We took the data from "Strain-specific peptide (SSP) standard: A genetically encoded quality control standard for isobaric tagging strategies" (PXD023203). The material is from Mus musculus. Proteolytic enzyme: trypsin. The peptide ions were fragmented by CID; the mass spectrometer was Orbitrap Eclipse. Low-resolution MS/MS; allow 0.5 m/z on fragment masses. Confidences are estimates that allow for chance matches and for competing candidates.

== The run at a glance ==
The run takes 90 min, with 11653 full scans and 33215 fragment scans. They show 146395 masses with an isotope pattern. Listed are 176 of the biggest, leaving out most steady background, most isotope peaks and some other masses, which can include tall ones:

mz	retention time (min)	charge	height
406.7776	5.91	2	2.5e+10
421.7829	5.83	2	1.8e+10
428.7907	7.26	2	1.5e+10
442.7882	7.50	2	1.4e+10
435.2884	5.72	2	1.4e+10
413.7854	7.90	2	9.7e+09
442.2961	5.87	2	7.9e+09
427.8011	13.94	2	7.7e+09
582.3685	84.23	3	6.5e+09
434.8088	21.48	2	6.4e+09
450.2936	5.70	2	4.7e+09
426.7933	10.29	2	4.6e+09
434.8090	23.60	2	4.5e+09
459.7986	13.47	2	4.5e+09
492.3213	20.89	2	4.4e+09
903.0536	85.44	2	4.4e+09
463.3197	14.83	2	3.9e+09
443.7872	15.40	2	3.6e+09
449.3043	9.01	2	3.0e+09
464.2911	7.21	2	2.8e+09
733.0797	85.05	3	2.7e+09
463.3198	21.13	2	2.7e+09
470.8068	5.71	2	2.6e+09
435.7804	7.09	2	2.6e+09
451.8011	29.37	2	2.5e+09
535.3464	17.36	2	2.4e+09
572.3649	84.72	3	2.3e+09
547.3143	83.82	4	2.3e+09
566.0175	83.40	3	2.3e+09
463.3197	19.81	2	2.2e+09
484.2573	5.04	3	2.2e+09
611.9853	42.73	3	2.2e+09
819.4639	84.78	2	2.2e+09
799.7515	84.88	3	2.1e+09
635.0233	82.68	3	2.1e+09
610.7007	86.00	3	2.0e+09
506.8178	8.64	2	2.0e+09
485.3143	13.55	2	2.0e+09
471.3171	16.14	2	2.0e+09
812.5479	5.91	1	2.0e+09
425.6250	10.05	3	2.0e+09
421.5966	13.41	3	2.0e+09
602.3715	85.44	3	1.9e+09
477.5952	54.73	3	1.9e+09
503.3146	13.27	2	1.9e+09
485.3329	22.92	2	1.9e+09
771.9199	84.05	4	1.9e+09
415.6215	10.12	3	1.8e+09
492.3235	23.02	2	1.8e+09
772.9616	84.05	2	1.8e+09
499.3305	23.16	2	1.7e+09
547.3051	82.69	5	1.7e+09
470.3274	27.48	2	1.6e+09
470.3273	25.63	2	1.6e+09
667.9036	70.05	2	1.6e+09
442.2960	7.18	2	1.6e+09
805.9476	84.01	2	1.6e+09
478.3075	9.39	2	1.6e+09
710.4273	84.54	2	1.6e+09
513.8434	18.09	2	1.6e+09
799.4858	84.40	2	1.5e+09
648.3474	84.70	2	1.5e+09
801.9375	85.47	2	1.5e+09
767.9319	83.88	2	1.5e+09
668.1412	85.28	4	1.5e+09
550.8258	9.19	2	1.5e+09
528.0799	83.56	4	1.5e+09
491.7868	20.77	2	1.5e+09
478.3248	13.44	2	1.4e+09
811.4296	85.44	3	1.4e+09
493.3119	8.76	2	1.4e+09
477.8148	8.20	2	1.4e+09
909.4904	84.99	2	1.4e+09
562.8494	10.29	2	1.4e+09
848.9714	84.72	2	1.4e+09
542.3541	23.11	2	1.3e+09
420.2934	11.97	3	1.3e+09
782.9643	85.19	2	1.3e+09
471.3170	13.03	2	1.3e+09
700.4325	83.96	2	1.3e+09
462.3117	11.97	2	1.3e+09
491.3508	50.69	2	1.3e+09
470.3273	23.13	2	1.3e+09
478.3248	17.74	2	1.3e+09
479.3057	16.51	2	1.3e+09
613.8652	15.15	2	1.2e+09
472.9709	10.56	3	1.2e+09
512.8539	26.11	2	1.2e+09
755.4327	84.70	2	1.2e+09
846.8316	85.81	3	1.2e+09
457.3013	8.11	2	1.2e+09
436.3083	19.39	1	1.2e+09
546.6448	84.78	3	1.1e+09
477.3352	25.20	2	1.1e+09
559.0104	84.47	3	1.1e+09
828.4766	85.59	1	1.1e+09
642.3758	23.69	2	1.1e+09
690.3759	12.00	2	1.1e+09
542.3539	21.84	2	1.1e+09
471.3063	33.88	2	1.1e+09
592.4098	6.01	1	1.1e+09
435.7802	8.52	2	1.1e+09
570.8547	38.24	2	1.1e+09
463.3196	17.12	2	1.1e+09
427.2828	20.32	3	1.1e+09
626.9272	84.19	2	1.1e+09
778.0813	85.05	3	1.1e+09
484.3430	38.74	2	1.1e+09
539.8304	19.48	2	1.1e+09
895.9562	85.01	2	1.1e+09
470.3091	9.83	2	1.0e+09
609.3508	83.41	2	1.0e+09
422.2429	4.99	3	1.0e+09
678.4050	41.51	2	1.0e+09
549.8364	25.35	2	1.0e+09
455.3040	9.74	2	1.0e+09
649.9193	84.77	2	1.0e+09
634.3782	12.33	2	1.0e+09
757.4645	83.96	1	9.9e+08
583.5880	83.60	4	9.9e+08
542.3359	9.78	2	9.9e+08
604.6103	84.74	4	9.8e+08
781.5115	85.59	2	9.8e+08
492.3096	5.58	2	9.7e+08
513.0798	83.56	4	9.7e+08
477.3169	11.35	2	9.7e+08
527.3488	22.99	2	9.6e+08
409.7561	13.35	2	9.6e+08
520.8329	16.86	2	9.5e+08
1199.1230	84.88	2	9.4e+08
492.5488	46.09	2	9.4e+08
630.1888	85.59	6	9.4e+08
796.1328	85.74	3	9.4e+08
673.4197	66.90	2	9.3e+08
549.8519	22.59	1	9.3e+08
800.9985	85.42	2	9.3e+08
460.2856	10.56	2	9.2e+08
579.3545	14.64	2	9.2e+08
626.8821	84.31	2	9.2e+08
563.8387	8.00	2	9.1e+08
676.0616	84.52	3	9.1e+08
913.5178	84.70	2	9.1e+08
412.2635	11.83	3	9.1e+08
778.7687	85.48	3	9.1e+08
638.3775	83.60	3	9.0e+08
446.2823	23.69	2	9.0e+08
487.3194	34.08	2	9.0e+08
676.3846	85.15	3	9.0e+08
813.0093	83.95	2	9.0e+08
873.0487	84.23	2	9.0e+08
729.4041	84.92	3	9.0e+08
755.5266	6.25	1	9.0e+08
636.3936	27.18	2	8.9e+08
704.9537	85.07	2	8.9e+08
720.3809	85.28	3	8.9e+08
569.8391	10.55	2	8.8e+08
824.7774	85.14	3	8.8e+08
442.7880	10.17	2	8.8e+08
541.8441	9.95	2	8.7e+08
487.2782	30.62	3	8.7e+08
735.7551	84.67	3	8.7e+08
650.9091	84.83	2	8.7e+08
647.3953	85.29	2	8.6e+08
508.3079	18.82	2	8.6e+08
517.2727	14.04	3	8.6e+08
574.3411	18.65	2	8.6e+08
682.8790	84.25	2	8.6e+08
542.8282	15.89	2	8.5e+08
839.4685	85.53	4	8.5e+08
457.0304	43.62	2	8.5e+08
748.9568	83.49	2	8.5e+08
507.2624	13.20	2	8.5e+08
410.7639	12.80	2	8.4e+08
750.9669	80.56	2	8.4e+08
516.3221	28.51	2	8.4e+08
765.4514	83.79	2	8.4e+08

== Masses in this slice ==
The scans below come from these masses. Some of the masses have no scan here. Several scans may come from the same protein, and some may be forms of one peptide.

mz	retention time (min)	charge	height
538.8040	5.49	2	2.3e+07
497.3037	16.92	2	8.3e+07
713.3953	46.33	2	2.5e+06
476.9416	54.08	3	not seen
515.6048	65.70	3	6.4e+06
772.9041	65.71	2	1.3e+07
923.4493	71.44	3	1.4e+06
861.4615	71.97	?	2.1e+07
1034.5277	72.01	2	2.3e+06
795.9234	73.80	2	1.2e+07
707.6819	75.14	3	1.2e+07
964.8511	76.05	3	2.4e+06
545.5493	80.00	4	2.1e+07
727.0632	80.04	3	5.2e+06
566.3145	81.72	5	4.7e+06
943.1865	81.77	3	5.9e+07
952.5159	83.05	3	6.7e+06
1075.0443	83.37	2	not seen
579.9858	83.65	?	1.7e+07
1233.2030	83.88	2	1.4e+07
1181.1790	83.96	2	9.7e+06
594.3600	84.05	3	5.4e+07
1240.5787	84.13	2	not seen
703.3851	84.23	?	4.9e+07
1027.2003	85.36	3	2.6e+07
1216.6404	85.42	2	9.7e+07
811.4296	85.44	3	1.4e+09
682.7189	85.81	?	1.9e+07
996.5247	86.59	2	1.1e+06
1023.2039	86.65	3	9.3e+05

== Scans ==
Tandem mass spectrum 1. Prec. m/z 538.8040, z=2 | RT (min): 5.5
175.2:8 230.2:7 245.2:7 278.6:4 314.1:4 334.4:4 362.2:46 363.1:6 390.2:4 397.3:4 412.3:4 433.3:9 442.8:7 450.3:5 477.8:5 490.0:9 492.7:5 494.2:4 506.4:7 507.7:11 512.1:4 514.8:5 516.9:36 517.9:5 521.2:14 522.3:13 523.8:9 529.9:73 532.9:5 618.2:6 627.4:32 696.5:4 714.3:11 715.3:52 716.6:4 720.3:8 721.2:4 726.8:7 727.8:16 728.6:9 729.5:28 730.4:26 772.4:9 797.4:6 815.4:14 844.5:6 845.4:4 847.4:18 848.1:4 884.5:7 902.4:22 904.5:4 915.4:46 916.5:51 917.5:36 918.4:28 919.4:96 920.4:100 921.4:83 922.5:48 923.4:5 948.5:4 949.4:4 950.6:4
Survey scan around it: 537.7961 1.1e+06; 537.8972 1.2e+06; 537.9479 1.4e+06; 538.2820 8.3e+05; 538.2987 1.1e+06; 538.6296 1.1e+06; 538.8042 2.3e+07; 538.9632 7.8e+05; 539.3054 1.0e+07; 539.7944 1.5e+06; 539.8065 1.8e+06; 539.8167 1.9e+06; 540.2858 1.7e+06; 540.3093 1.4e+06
Assignments:
ion	m/z
y1+ +R	175.2
y4+ +STS	450.3
y5+ +A	521.2
y6+ +P	618.2
y7+ +P	715.3
b1+ +(+304.21)-G	362.2
b4+ +PPA	627.4
b5+ +S	714.3
b6+ +T	815.4
b7+ +S	902.4
b5-H2O+	696.5
b6-H2O+	797.4
b7-H2O+	884.5
parent-H2O++	529.9
Proposed peptides: {"(+304.21)-GPPASTSR": "high"}

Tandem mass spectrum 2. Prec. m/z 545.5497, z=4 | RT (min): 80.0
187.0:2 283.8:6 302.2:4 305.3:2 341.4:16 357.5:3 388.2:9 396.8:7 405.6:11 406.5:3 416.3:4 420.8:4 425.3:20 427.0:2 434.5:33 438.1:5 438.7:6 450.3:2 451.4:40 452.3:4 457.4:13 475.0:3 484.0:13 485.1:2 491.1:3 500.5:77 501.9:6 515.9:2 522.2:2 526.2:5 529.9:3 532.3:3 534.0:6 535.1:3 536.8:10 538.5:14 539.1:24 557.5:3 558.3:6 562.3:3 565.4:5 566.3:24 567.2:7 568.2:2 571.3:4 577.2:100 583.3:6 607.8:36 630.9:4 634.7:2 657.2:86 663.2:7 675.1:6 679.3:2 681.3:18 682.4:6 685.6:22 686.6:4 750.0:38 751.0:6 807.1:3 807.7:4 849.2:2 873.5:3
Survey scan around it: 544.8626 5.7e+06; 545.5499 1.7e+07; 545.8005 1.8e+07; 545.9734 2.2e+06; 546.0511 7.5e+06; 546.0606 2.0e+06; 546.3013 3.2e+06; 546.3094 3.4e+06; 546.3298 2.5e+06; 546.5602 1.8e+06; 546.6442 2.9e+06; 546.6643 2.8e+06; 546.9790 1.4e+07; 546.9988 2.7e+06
Assignments:
ion	m/z
y1+ +K(+304.21)	451.4
y2+ +D	566.3
y3+ +D	681.3
y3++	341.4
y5++ +GE	434.5
y6++ +V	484.0
b8++	607.8
b9++ +V	657.2
b10++ +G	685.6
b10+++	457.4
b11++ +E	750.0
b11+++	500.5
b13+++ +DD	577.2
y4++ or b8+++	405.6
y1+ 13C	452.3
y2+ 13C	567.2
y3+ 13C	682.4
Proposed peptides: {"(+304.21)-AHGHFLFVVGEDDK(+304.21)": "high"}

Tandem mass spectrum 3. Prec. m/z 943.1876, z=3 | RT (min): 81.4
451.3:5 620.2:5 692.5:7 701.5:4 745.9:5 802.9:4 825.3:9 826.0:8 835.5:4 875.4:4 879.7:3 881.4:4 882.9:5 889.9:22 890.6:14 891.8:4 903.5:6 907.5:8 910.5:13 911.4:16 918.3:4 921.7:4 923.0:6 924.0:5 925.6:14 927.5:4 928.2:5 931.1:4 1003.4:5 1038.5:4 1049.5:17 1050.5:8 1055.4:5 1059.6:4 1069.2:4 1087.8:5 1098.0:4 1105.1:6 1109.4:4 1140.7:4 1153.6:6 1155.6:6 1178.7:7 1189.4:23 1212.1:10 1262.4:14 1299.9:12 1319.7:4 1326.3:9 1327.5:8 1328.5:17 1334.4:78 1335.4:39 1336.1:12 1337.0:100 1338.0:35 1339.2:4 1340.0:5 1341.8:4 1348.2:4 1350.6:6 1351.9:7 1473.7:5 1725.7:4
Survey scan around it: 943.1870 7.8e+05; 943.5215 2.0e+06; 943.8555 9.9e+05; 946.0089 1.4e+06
Assignments:
ion	m/z
y1+ +K(+304.21)	451.3
y4+ +GLA	692.5
y13++	825.3
y14++ +E	889.9
y17++ +SQD	1055.4
y20++ +ITV	1212.1
b3+ +(+304.21)-TIT	620.2
b7+	1049.5
b8+ +E	1178.7
b10+ +GV	1334.4
b11++ +R	745.9
b20++	1189.4
b4-H2O+	701.5
b7+ 13C	1050.5
b10+ 13C	1335.4
Proposed peptides: {"(+304.21)-TITVSQDEGVRPSTTMQGLAK(+304.21)": "high"}

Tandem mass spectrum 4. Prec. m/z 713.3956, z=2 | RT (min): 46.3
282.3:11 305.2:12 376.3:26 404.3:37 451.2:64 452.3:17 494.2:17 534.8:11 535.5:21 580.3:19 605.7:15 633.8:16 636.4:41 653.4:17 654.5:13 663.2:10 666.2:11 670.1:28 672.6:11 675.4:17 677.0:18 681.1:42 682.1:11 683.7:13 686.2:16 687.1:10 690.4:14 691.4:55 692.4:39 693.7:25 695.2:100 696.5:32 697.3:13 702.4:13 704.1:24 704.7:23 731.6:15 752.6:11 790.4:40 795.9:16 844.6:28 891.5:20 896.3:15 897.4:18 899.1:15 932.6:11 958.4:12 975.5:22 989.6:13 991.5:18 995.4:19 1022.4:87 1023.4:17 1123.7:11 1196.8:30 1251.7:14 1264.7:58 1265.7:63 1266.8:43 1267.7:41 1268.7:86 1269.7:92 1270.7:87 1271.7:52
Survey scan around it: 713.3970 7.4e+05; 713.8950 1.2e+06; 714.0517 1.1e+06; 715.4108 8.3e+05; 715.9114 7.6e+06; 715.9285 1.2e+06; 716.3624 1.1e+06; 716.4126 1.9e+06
Assignments:
ion	m/z
y6+	790.4
y7+ +T	891.5
y8+ +M	1022.4
b1+ +(+304.21)-V	404.3
b3+ +MT	636.4
b7+	1123.7
b8+ +Q	1251.7
a1+	376.3
parent-H2O++	704.7
y8+ 13C	1023.4
Proposed peptides: {"(+304.21)-VMTPYVQQR": "high"}

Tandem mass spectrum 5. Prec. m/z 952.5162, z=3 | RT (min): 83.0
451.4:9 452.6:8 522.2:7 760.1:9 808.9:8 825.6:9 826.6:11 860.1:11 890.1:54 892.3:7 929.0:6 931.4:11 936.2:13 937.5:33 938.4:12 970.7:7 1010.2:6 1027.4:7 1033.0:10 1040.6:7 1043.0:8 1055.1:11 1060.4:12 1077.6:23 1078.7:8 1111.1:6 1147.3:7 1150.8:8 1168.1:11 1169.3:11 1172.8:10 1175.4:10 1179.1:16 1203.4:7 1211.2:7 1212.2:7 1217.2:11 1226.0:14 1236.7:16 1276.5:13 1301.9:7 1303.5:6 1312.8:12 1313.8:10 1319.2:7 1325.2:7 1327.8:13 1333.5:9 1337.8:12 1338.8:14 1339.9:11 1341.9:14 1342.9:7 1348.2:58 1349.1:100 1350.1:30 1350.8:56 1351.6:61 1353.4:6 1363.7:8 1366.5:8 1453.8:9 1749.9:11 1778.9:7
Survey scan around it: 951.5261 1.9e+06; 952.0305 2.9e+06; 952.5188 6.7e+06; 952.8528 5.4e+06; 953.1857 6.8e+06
Assignments:
ion	m/z
y1+ +K(+304.21)	451.4
y2+ +A	522.2
y10+	1337.8
y13++ +GVR	825.6
y14+ +E	1778.9
y14++	890.1
y17++ +SQD	1055.1
y20++ +IT(+27.99)V	1226.0
b7+	1077.6
b11++	760.1
b12++ +P	808.9
b18++	1111.1
b20++ +LA	1203.4
b7-NH3+	1060.4
b7+ 13C	1078.7
Proposed peptides: {"(+304.21)-TIT(+27.99)VSQDEGVRPSTTMQGLAK(+304.21)": "low", "(+304.21)-T(+27.99)ITVSQDEGVRPSTTMQGLAK(+304.21)": "very low", "(+304.21)-TITVS(+27.99)QDEGVRPSTTMQGLAK(+304.21)": "very low"}
The fragments leave the site open.

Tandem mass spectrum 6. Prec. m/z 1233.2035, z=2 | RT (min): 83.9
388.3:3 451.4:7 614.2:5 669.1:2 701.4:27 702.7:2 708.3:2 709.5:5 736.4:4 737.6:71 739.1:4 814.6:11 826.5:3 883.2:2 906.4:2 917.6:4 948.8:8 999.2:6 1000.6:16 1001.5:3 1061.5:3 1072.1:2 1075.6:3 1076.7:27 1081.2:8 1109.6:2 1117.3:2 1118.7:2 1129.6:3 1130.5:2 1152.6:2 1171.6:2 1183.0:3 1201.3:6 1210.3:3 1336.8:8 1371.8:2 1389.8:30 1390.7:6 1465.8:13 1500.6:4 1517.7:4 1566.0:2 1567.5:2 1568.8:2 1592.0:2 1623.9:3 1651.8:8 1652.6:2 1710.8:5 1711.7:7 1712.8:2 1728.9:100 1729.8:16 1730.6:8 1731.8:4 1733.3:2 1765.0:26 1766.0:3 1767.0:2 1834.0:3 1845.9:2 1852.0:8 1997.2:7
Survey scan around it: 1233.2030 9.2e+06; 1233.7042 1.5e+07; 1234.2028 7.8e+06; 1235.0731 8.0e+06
Assignments:
ion	m/z
y1+ +K(+304.21)	451.4
y2+ +Y	614.2
y3+ +S	701.4
y4+ +I	814.6
y5+ +W	1000.6
y6+ +E	1129.6
y8+ +PY	1389.8
y9+ +Q	1517.7
y11+ +PN	1728.9
b1+ +(+304.21)-K(+304.21)	737.6
b3+ +PN	948.8
b4+ +Q	1076.7
b6+ +PY	1336.8
b7+ +E	1465.8
b8+ +W	1651.8
b9+ +I	1765.0
b10+ +S	1852.0
y11-H2O+	1710.8
b10-H2O+	1834.0
b11-H2O+	1997.2
a1+	709.5
a8+	1623.9
y5+ 13C	1001.5
y6+ 13C	1130.5
y8+ 13C	1390.7
y11+ 13C	1729.8
b9+ 13C	1766.0
Proposed peptides: {"(+304.21)-K(+304.21)PNQPYEWISYK(+304.21)": "high"}

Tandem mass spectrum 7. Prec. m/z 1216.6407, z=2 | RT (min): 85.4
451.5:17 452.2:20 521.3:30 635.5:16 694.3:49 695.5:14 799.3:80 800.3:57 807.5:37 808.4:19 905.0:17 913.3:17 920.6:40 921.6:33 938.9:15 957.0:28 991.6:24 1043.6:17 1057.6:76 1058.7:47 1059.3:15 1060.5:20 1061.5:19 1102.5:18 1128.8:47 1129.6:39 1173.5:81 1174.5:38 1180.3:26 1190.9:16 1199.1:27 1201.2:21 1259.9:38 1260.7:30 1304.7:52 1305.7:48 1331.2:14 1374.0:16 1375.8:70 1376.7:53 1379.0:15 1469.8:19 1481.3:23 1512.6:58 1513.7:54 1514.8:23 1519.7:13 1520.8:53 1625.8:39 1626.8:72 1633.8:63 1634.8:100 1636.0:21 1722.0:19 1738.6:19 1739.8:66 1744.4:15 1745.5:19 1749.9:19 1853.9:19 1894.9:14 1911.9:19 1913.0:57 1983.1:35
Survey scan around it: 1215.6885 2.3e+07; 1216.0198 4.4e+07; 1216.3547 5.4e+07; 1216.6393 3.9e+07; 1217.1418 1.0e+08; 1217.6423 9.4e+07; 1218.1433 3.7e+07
Assignments:
ion	m/z
y1+ +K(+304.21)	451.5
y3+ +NE	694.3
y4+ +I	807.5
y5+ +L	920.6
y6+ +H	1057.6
y7+ +A	1128.8
y8+ +M	1259.9
y10+ +FL	1519.7
y11+ +N	1633.8
y13+ +YD	1911.9
b2+ +(+304.21)-TD	521.3
b4+ +YD	799.3
b5+ +N	913.3
b6+ +F	1060.5
b7+ +L	1173.5
b8+ +M	1304.7
b9+ +A	1375.8
b10+ +H	1512.6
b11+ +L	1625.8
b14++ +INE	991.6
b6-NH3+	1043.6
y4+ 13C	808.4
y6+ 13C	1058.7
y7+ 13C	1129.6
b7+ 13C	1174.5
y8+ 13C	1260.7
b8+ 13C	1305.7
b9+ 13C	1376.7
b10+ 13C	1513.7
Proposed peptides: {"(+304.21)-TDYDNFLMAHLINEK(+304.21)": "high"}

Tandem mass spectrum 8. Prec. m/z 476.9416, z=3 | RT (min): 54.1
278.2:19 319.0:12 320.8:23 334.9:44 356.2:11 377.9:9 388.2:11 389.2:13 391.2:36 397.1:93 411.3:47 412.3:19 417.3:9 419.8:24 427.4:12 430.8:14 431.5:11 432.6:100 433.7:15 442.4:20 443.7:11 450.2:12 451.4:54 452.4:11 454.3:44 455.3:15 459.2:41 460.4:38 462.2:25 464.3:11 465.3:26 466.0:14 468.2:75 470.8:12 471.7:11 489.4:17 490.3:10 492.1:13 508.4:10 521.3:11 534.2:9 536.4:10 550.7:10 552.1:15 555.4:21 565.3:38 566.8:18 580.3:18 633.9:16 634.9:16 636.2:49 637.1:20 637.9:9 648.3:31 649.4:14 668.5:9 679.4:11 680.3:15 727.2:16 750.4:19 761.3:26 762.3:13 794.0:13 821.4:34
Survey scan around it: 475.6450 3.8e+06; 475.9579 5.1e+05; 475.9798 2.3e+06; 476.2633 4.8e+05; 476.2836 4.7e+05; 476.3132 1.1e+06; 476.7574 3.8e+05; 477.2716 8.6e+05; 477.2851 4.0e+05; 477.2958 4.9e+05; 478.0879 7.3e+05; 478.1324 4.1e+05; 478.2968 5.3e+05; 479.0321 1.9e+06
Assignments:
ion	m/z
y1+ +K(+304.21)	451.4
y2+ +N	565.3
y3+ +A	636.2
y4+ +N	750.4
y5+ +A	821.4
y5++	411.3
b4+	679.4
b5++ +N	397.1
b6++ +A	432.6
b2-H2O+	459.2
a3+	580.3
y1+ 13C	452.4
y3+ 13C	637.1
Proposed peptides: {"(+304.21)-TAMANANK(+304.21)": "medium"}

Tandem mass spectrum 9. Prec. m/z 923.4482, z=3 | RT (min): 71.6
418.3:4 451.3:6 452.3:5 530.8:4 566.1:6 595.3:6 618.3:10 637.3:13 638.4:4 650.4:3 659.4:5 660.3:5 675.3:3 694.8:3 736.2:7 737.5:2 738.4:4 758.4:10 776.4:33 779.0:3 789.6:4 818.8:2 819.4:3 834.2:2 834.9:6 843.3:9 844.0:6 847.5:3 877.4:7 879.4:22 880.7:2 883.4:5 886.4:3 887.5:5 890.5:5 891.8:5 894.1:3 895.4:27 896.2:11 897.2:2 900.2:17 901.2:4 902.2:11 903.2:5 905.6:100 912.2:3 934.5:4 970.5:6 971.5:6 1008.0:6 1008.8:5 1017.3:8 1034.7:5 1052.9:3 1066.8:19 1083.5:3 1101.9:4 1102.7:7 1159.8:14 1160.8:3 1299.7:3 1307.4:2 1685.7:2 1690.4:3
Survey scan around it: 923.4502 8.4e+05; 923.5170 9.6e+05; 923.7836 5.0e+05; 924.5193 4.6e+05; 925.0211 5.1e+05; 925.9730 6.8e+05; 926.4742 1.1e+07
Assignments:
ion	m/z
y1+ +K(+304.21)	451.3
y3+ +AD	637.3
y5+ +M(+15.99)V	883.4
y6+ +S	970.5
y7+ +L	1083.5
y9+ +SE	1299.7
y9++	650.4
b4+	789.6
b6++ +RD	530.8
b7++ +E	595.3
b10++ +EC(+47.98)S	779.0
b11+ +E	1685.7
b11++	843.3
b12++ +L	900.2
b15++ +SM(+15.99)V	1066.8
b16++ +A	1101.9
b17++ +D	1159.8
y3+ 13C	638.4
Proposed peptides: {"(+304.21)-FHTVRDEEC(+47.98)SELSM(+15.99)VADK(+304.21)": "fairly high"}

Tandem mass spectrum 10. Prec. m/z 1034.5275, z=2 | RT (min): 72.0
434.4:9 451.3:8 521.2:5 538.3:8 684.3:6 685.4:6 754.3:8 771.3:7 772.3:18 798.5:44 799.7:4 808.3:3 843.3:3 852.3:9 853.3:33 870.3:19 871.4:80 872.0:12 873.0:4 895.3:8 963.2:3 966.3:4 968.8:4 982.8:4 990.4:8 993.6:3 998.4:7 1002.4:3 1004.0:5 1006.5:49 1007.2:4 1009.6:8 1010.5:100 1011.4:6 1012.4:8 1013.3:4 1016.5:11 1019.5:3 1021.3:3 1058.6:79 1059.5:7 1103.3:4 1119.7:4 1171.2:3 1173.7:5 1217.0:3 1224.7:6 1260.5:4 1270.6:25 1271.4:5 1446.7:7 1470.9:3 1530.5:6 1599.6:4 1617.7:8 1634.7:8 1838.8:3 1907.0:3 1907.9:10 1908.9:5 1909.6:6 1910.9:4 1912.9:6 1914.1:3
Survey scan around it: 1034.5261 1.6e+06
Assignments:
ion	m/z
y1+ +K(+304.21)	451.3
y2+ +S	538.3
y4+ +PY	798.5
y6+ +PY	1058.6
y7+ +D	1173.7
y8+ +S	1260.5
y9+ +W	1446.7
y11+ +ST	1634.7
b2+ +(+304.21)-ES	521.2
b4+ +TW	808.3
b5+ +S	895.3
b6+ +D	1010.5
b8+ +PY	1270.6
b11+ +PYS	1617.7
y3-NH3+	684.3
b1+ or y1-NH3+	434.4
y4+ 13C	799.7
b6+ 13C	1011.4
y6+ 13C	1059.5
Proposed peptides: {"(+304.21)-ESTWSDPYPYSK(+304.21)": "high"}

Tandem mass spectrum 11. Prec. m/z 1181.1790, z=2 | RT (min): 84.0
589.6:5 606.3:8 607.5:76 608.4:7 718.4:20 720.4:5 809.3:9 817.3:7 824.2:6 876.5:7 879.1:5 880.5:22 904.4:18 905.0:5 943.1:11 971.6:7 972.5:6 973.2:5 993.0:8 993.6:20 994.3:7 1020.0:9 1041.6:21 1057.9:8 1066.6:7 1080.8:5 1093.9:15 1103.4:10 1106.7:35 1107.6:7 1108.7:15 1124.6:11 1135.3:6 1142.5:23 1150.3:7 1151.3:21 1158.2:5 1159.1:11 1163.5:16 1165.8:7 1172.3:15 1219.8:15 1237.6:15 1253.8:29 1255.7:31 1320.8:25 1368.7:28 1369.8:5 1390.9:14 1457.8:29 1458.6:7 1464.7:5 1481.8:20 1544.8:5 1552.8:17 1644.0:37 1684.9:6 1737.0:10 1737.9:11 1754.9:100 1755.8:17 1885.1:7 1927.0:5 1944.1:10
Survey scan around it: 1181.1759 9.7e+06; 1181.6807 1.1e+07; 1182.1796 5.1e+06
Assignments:
ion	m/z
y2+ +K(+304.21)R	607.5
y4+ +SD	809.3
y5+ +A	880.5
y6+ +L	993.6
y7+ +I	1106.7
y8+ +I	1219.8
y9+ +T	1320.8
y10+ +H	1457.8
y11+ +W	1644.0
y14+ +NGE	1944.1
b4+	718.4
b5+ +W	904.4
b6+ +H	1041.6
b7+ +T	1142.5
b8+ +I	1255.7
b9+ +I	1368.7
b10+ +L	1481.8
b11+ +A	1552.8
b13+ +SD	1754.9
y10-H2O++	720.4
y14-NH3+	1927.0
b7-H2O+	1124.6
b8-H2O+	1237.6
b10-NH3+	1464.7
b13-H2O+	1737.0
a5+	876.5
parent-H2O++	1172.3
y2+ 13C	608.4
y7+ 13C	1107.6
b9+ 13C	1369.8
y10+ 13C	1458.6
b13+ 13C	1755.8
Proposed peptides: {"(+304.21)-INGEWHTIILASDK(+304.21)R": "high"}

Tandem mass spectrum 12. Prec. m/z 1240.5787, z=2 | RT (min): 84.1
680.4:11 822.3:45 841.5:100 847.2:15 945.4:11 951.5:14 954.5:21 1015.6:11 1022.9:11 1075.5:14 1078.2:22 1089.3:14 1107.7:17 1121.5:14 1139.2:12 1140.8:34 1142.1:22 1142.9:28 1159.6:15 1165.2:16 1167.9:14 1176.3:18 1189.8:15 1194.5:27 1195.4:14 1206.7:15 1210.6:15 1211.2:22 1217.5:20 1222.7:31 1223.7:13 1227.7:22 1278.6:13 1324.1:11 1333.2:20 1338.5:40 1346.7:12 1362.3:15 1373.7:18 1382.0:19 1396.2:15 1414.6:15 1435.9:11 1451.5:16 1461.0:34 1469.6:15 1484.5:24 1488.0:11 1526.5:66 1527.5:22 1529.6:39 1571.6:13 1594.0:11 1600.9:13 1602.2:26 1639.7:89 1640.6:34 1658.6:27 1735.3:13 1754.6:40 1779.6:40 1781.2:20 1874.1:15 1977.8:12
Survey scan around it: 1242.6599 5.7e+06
Assignments:
ion	m/z
y7+	822.3
y8+ +E	951.5
y10+ +GV	1107.7
y12+ +AC(+57.02)	1338.5
y13+ +M	1469.6
y14+ +G	1526.5
y15+ +I	1639.7
y16+ +D	1754.6
b5+	841.5
b6+ +I	954.5
b10+	1373.7
b12+ +GV	1529.6
b13+ +E	1658.6
b16+ +SMT	1977.8
y13-H2O+	1451.5
y14+ 13C	1527.5
y15+ 13C	1640.6
Proposed peptides: {"(+304.21)-NGSYDIGMAC(+57.02)GVESMTLSQR": "fairly high"}

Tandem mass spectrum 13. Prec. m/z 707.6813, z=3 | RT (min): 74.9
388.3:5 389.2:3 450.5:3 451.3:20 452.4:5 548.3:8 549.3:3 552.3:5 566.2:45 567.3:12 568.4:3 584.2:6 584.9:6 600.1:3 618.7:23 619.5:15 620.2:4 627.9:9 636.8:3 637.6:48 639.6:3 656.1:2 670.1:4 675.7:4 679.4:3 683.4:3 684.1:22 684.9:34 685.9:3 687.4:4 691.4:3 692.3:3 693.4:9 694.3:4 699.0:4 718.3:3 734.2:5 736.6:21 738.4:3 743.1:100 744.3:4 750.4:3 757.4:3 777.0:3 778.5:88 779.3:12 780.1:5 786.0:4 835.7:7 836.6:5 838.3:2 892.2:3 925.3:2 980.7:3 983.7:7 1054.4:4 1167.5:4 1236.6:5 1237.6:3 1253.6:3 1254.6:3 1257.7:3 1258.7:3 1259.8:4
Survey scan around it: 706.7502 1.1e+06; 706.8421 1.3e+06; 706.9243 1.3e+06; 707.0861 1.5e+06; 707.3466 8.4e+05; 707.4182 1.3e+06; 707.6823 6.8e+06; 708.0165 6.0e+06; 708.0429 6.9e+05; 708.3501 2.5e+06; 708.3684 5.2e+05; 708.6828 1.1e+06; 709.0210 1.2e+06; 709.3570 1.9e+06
Relative to scan 9, the neutral mass is about 647.30 Da lighter. The peaks in common include scan 9's y1+ and y3+. Moved by the same mass, divided by the ion's charge: scan 9's b15++ to 743.1 (b10++ here), b16++ to 778.5 (b11++ here).
Assignments:
ion	m/z
y1+ +K(+304.21)	451.3
y2+ +D	566.2
y3+ +A	637.6
y4+ +V	736.6
b4+	838.3
b6+ +SE	1054.4
b7+ +L	1167.5
b8+ +S	1254.6
b8++	627.9
b9++ +M	693.4
b10++ +V	743.1
b11++ +A	778.5
y2-H2O+	548.3
b8-H2O++	618.7
y1+ 13C	452.4
y2+ 13C	567.3
Proposed peptides: {"(+304.21)-DEEC(+57.02)SELSMVADK(+304.21)": "high"}

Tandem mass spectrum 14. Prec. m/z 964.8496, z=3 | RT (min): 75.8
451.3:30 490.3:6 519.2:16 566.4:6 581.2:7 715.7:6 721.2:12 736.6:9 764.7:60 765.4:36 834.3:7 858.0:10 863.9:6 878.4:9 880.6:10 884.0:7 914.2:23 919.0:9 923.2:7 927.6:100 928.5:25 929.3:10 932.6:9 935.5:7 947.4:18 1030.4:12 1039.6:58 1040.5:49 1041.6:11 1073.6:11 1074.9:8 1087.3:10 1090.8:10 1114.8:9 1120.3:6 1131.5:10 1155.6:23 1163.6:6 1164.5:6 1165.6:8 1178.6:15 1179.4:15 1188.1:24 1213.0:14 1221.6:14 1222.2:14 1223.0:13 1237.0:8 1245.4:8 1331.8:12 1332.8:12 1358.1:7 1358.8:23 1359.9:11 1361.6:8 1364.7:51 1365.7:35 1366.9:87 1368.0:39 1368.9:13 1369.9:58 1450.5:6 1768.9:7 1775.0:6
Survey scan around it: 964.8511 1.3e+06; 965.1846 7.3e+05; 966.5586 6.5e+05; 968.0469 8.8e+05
Assignments:
ion	m/z
y1+ +K(+304.21)	451.3
y2+ +D	566.4
y6+	1039.6
y7++ +K(+304.21)	736.6
y8++ +G	765.4
y10++ +AD	858.0
y13++ +TNE	1030.4
y16++ +SDI	1188.1
y17++ +D	1245.4
b2+ +(+304.21)-VD	519.2
b4+ +SD	721.2
b6+ +IT	935.5
b8+ +NE	1178.6
b10+ +AD	1364.7
b12++ +GK(+304.21)	927.6
b15++ +PQT	1090.8
b16++ +F	1164.5
b17++ +D	1221.6
b10+ 13C	1365.7
Proposed peptides: {"(+304.21)-VDSDITNEADGK(+304.21)PQTFDK(+304.21)": "high"}

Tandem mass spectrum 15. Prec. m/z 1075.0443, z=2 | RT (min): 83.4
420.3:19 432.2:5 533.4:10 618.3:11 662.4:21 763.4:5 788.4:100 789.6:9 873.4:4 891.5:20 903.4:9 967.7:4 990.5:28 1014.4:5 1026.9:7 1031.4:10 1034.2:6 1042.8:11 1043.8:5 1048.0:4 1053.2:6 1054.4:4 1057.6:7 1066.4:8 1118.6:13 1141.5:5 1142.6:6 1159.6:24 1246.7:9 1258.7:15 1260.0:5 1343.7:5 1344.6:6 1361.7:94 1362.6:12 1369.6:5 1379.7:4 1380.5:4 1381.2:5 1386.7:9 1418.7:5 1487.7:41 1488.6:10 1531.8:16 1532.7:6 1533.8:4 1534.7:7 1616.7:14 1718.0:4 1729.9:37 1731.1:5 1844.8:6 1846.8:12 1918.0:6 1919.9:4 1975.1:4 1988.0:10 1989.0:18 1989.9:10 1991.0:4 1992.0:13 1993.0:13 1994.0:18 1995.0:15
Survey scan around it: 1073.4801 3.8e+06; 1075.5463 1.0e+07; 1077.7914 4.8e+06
Assignments:
ion	m/z
y4+	432.2
y5+ +W	618.3
y7+ +GL	788.4
y8+ +D	903.4
y9+ +Q	1031.4
y10+ +Q	1159.6
y11+ +V	1258.7
y12+ +Q	1386.7
y13+ +T	1487.7
y14+ +E	1616.7
y15+ +I	1729.9
b1+ +(+304.21)-D	420.3
b2+ +I	533.4
b3+ +E	662.4
b4+ +T	763.4
b5+ +Q	891.5
b6+ +V	990.5
b7+ +Q	1118.6
b8+ +Q	1246.7
b9+ +D	1361.7
b10+ +G	1418.7
b11+ +L	1531.8
b12+ +W	1718.0
b13+ +E	1846.8
b14+ +A	1918.0
b15+ +G	1975.1
y9-NH3+	1014.4
y10-H2O+	1141.5
y10-NH3+	1142.6
y12-NH3+	1369.6
b5-H2O+	873.4
b9-H2O+	1343.7
b9-NH3+	1344.6
b9+ 13C	1362.6
y13+ 13C	1488.6
b11+ 13C	1532.7
Proposed peptides: {"(+304.21)-DIETQVQQDGLWEAGR": "high"}

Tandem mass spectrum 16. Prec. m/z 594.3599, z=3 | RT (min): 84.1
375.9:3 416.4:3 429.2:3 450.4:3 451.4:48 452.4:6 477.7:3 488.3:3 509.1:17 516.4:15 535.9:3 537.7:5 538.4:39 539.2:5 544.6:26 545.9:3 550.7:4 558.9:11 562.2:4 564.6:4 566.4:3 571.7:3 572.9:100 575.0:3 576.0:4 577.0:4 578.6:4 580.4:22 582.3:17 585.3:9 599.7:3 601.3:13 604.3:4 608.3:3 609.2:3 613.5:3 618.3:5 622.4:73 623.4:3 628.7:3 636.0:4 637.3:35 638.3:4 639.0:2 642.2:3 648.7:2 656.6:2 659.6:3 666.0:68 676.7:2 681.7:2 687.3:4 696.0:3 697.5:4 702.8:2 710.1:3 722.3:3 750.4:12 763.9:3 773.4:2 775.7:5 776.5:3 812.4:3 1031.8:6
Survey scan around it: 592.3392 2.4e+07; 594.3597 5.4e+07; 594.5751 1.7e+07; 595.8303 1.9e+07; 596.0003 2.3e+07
Assignments:
ion	m/z
y1+ +K(+304.21)	451.4
y2+ +S	538.4
y3+ +V	637.3
y4+ +I	750.4
b4+	659.6
b7++ +EDQ	516.4
b8++ +I	572.9
b9++ +V	622.4
b10++ +S	666.0
y2+ 13C	539.2
y3+ 13C	638.3
Proposed peptides: {"(+304.21)-AIGLEDQIVSK(+304.21)": "high"}

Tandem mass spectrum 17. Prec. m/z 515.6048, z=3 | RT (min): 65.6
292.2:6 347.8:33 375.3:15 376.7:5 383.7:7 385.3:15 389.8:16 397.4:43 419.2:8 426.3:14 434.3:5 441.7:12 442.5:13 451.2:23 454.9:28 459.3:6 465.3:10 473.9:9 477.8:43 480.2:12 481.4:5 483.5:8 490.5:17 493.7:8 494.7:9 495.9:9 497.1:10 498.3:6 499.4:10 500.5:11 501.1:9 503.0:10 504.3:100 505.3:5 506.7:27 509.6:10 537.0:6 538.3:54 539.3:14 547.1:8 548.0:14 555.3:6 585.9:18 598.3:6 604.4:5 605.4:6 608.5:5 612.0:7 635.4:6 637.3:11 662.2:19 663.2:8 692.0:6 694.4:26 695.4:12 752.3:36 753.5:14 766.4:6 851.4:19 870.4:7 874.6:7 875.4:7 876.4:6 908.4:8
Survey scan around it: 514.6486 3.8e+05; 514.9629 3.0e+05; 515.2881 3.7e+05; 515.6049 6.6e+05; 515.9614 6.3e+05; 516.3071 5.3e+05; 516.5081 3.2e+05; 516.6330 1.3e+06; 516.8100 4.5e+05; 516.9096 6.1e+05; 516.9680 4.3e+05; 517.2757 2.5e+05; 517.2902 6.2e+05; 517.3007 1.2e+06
Assignments:
ion	m/z
y3+ +EAR	375.3
y4+ +Y	538.3
y5+ +V	637.3
y6+ +D	752.3
y6++	376.7
y7+ +V	851.4
y7++	426.3
y8++ +Q	490.5
b3+ +(+304.21)-NFQ	694.4
b3++	347.8
b4++ +V	397.4
b5+ +D	908.4
b5++	454.9
b6++ +V	504.3
b7++ +Y	585.9
parent-H2O+++	509.6
y4+ 13C	539.3
b3+ 13C	695.4
Proposed peptides: {"(+304.21)-NFQVDVYEAR": "high"}

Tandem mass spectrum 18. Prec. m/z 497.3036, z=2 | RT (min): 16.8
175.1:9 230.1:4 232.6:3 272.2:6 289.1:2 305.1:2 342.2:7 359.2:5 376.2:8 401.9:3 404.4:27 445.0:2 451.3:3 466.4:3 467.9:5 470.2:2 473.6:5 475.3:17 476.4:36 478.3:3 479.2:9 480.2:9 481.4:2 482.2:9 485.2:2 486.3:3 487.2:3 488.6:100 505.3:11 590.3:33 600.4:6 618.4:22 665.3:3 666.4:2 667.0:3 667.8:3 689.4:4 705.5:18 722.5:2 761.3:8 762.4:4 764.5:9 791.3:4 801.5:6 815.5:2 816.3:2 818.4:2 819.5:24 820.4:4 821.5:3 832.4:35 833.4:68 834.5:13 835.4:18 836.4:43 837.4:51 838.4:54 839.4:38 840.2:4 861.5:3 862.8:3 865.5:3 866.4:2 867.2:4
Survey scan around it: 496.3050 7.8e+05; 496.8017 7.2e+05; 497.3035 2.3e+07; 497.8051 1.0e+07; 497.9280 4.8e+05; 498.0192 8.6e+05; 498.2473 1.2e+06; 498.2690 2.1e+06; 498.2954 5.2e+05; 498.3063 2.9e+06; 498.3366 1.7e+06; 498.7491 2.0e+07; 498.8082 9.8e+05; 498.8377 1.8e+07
Assignments:
ion	m/z
y1+ +R	175.1
y3+ +GG	289.1
y6+ +TLS	590.3
b1+ +(+304.21)-V	404.4
b2+ +T	505.3
b3+ +L	618.4
b4+ +S	705.5
b6+ +GG	819.5
y3-NH3+	272.2
y4-NH3+	359.2
b3-H2O+	600.4
b6-H2O+	801.5
parent-H2O++	488.6
b6+ 13C	820.4
Proposed peptides: {"(+304.21)-VTLSGGR": "high"}

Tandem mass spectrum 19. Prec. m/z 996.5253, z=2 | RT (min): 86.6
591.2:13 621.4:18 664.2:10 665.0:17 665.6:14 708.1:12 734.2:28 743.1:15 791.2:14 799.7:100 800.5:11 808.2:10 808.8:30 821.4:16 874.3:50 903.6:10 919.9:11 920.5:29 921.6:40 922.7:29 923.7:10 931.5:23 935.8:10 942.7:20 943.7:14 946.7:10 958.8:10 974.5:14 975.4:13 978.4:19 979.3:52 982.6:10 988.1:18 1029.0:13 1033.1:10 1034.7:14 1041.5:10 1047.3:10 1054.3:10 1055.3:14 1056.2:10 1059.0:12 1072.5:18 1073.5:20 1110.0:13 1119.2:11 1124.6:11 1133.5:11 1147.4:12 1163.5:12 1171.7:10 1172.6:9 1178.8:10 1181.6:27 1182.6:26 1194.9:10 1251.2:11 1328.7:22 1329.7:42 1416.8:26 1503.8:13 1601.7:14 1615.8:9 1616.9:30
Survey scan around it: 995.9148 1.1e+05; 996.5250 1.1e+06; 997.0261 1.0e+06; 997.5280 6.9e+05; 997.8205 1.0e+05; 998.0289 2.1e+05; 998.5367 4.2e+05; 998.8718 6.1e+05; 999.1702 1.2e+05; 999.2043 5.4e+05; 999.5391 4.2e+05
Assignments:
ion	m/z
y9+	1072.5
y10+ +V	1171.7
b4+	621.4
b6+ +SL	821.4
b7+ +V	920.5
b8+ +N	1034.7
b9+ +F	1181.6
b10+ +F	1328.7
b13+ +SSL	1615.8
y10+ 13C	1172.6
Proposed peptides: {"(+304.21)-SAGTSLVNFFSSLMNL": "high"}

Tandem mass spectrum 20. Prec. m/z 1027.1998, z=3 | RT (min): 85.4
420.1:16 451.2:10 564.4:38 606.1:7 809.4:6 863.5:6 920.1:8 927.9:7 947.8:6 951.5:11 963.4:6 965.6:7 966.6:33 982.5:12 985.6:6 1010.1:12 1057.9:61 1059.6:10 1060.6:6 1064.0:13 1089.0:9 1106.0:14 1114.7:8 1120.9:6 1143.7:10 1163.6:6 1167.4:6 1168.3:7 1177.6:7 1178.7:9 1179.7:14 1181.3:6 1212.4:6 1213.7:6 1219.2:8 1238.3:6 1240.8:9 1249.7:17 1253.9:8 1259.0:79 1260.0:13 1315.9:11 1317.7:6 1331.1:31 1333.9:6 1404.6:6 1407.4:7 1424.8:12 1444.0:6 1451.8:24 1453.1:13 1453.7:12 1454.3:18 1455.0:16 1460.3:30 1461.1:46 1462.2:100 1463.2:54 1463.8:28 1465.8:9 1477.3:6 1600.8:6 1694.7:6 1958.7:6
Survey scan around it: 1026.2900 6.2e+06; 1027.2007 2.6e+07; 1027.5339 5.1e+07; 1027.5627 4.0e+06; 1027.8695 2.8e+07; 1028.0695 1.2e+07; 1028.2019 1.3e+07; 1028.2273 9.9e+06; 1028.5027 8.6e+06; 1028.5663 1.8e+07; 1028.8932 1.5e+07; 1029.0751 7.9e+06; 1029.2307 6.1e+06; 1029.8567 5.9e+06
Assignments:
ion	m/z
y1+ +K(+304.21)	451.2
y2+ +I	564.4
y6+	966.6
y8+ +PD	1178.7
y10+ +RE	1463.8
y14++	927.9
y21++	1331.1
b1+ +(+304.21)-D	420.1
b6+	982.5
b14++	951.5
b16++ +PD	1057.9
b20++	1259.0
b20-H2O++	1249.7
Proposed peptides: {"(+304.21)-DGETFQLMGLYGREPDLSSDIK(+304.21)": "fairly high"}

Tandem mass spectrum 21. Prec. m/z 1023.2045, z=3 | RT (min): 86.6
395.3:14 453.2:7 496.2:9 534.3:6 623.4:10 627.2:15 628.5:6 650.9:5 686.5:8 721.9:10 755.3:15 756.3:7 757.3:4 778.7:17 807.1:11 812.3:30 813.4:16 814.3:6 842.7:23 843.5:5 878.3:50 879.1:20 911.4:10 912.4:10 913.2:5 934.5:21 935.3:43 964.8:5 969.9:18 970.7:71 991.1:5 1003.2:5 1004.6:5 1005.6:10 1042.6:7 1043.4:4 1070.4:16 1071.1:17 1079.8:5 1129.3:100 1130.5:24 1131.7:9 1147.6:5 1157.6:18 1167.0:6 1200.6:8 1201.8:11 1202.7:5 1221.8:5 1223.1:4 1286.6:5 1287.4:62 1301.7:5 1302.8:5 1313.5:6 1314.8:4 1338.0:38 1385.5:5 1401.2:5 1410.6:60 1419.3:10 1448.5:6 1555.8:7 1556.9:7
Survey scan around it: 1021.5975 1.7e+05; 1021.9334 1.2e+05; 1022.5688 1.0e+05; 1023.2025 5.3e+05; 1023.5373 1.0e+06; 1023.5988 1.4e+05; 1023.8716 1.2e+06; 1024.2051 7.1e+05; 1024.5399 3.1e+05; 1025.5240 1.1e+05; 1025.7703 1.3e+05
Assignments:
ion	m/z
y3+ +YGR	395.3
y4+ +T	496.2
y5+ +M	627.2
y6+ +Q	755.3
y7+ +G	812.3
y8+ +V	911.4
y10+ +SM	1129.3
y11+ +A	1200.6
y12+ +L	1313.5
b3+ +(+304.21)-SAA	534.3
b12+	1201.8
b15++ +VAA	721.9
b16+ +L	1555.8
b16++	778.7
b17++ +G	807.1
b18++ +A	842.7
b19++ +A	878.3
b25++	1157.6
b27++ +QM	1286.6
b22-H2O++	1004.6
b20++ or y19++	934.5
y20++ or b21++	969.9
y6+ 13C	756.3
b12+ 13C	1202.7
b16+ 13C	1556.9
Proposed peptides: {"(+304.21)-SAAPGGGSVAAAVAALGAALASMVGQMTYGR": "high"}

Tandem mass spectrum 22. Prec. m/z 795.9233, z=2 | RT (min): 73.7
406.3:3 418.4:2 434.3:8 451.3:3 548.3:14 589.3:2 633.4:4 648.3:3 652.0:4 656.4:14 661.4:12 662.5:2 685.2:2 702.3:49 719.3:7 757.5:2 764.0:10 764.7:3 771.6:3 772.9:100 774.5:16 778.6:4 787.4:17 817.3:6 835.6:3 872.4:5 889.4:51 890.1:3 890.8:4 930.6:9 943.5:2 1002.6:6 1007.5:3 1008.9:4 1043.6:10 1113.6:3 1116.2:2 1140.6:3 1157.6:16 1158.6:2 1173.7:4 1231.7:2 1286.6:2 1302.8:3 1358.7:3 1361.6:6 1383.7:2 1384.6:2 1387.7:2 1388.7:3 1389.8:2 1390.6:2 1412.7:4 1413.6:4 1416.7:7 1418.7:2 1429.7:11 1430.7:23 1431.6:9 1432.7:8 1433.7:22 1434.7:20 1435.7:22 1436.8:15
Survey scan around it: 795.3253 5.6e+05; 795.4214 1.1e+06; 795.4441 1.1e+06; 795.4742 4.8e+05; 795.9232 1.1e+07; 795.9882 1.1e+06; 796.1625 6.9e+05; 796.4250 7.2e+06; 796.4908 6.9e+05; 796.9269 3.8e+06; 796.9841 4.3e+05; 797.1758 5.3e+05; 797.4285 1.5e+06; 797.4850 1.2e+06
Assignments:
ion	m/z
y5+	589.3
y6+ +L	702.3
y7+ +D	817.3
y8+ +I	930.6
y9+ +I	1043.6
y10+ +N	1157.6
b1+ +(+304.21)-E	434.3
b2+ +N	548.3
b3+ +I	661.4
b4+ +I	774.5
b5+ +D	889.4
b6+ +L	1002.6
b8+ +S(+27.99)N	1231.7
b9+ +A	1302.8
b10+ +N	1416.7
y10-NH3+	1140.6
b4-NH3+	757.5
b5-NH3+	872.4
a1+	406.3
a3+	633.4
a10+	1388.7
b3+ 13C	662.5
y10+ 13C	1158.6
Proposed peptides: {"(+304.21)-ENIIDLS(+27.99)NANR": "fairly high"}

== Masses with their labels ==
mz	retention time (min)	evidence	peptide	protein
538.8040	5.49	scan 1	(+304.21)-GPPASTSR	Paqr9
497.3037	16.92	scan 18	(+304.21)-VTLSGGR	Ttc36
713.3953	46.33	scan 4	(+304.21)-VMTPYVQQR	Paqr9
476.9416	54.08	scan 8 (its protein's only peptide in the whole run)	(+304.21)-TAMANANK(+304.21) (uncertain)	Ribc1, if the peptide is right (rests on one peptide)
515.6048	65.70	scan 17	(+304.21)-NFQVDVYEAR	Kmo
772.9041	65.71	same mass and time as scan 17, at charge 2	(+304.21)-NFQVDVYEAR	Kmo
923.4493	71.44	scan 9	(+304.21)-FHTVRDEEC(+47.98)SELSM(+15.99)VADK(+304.21)	Mup11 (or a close relative)
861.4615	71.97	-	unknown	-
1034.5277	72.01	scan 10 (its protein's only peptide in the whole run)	(+304.21)-ESTWSDPYPYSK(+304.21)	Hsd3b1 (or a close relative) (rests on one peptide)
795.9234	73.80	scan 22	(+304.21)-ENIIDLS(+27.99)NANR	Mup11 (or a close relative)
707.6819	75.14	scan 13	(+304.21)-DEEC(+57.02)SELSMVADK(+304.21)	Mup11 (or a close relative)
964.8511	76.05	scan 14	(+304.21)-VDSDITNEADGK(+304.21)PQTFDK(+304.21)	Iigp1
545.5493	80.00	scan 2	(+304.21)-AHGHFLFVVGEDDK(+304.21)	Baat
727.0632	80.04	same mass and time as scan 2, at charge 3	(+304.21)-AHGHFLFVVGEDDK(+304.21)	Baat
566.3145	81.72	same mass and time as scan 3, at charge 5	(+304.21)-TITVSQDEGVRPSTTMQGLAK(+304.21)	Acaa1b (or a close relative)
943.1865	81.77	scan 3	(+304.21)-TITVSQDEGVRPSTTMQGLAK(+304.21)	Acaa1b (or a close relative)
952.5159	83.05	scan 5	(+304.21)-TIT(+27.99)VSQDEGVRPSTTMQGLAK(+304.21) (site uncertain)	Acaa1b (or a close relative)
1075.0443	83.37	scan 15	(+304.21)-DIETQVQQDGLWEAGR	H6pd
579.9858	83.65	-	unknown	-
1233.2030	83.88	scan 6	(+304.21)-K(+304.21)PNQPYEWISYK(+304.21)	Acsl1
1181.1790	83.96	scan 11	(+304.21)-INGEWHTIILASDK(+304.21)R	Mup11 (or a close relative)
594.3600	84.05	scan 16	(+304.21)-AIGLEDQIVSK(+304.21)	Kmo
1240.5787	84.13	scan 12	(+304.21)-NGSYDIGMAC(+57.02)GVESMTLSQR	Acaa1b
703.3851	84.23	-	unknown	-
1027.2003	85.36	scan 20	(+304.21)-DGETFQLMGLYGREPDLSSDIK(+304.21)	Mup11 (or a close relative)
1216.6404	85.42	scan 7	(+304.21)-TDYDNFLMAHLINEK(+304.21)	Mup11 (or a close relative)
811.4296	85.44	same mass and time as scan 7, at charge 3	(+304.21)-TDYDNFLMAHLINEK(+304.21)	Mup11 (or a close relative)
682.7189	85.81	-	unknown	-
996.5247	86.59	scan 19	(+304.21)-SAGTSLVNFFSSLMNL	Apoa2
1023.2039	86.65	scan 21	(+304.21)-SAAPGGGSVAAAVAALGAALASMVGQMTYGR	Ftcd

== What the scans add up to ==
- Scans 1 and 4: 2 peptides of Membrane progesterone receptor epsilon (Paqr9, Q6TCG2). These scans cover residues 14-21 and 185-193 of its 375 residues.
- Scans 3, 5 and 12: 2 peptides of 3-ketoacyl-CoA thiolase B, peroxisomal (Acaa1b, Q8VCH0). These scans cover residues 139-158 and 239-259 of its 424 residues. 1 of the peptides could also come from a close relative.
- Scans 7, 9, 11, 13, 20 and 22: 6 peptides of Major urinary protein 11 (Mup11, P04938). These scans cover residues 34-48, 75-92, 114-150 and 165-175 of its 181 residues. Each could also come from a close relative.
- Scans 16 and 17: 2 peptides of Kynurenine 3-monooxygenase (Kmo, Q91WN4). These scans cover residues 31-40 and 68-78 of its 479 residues.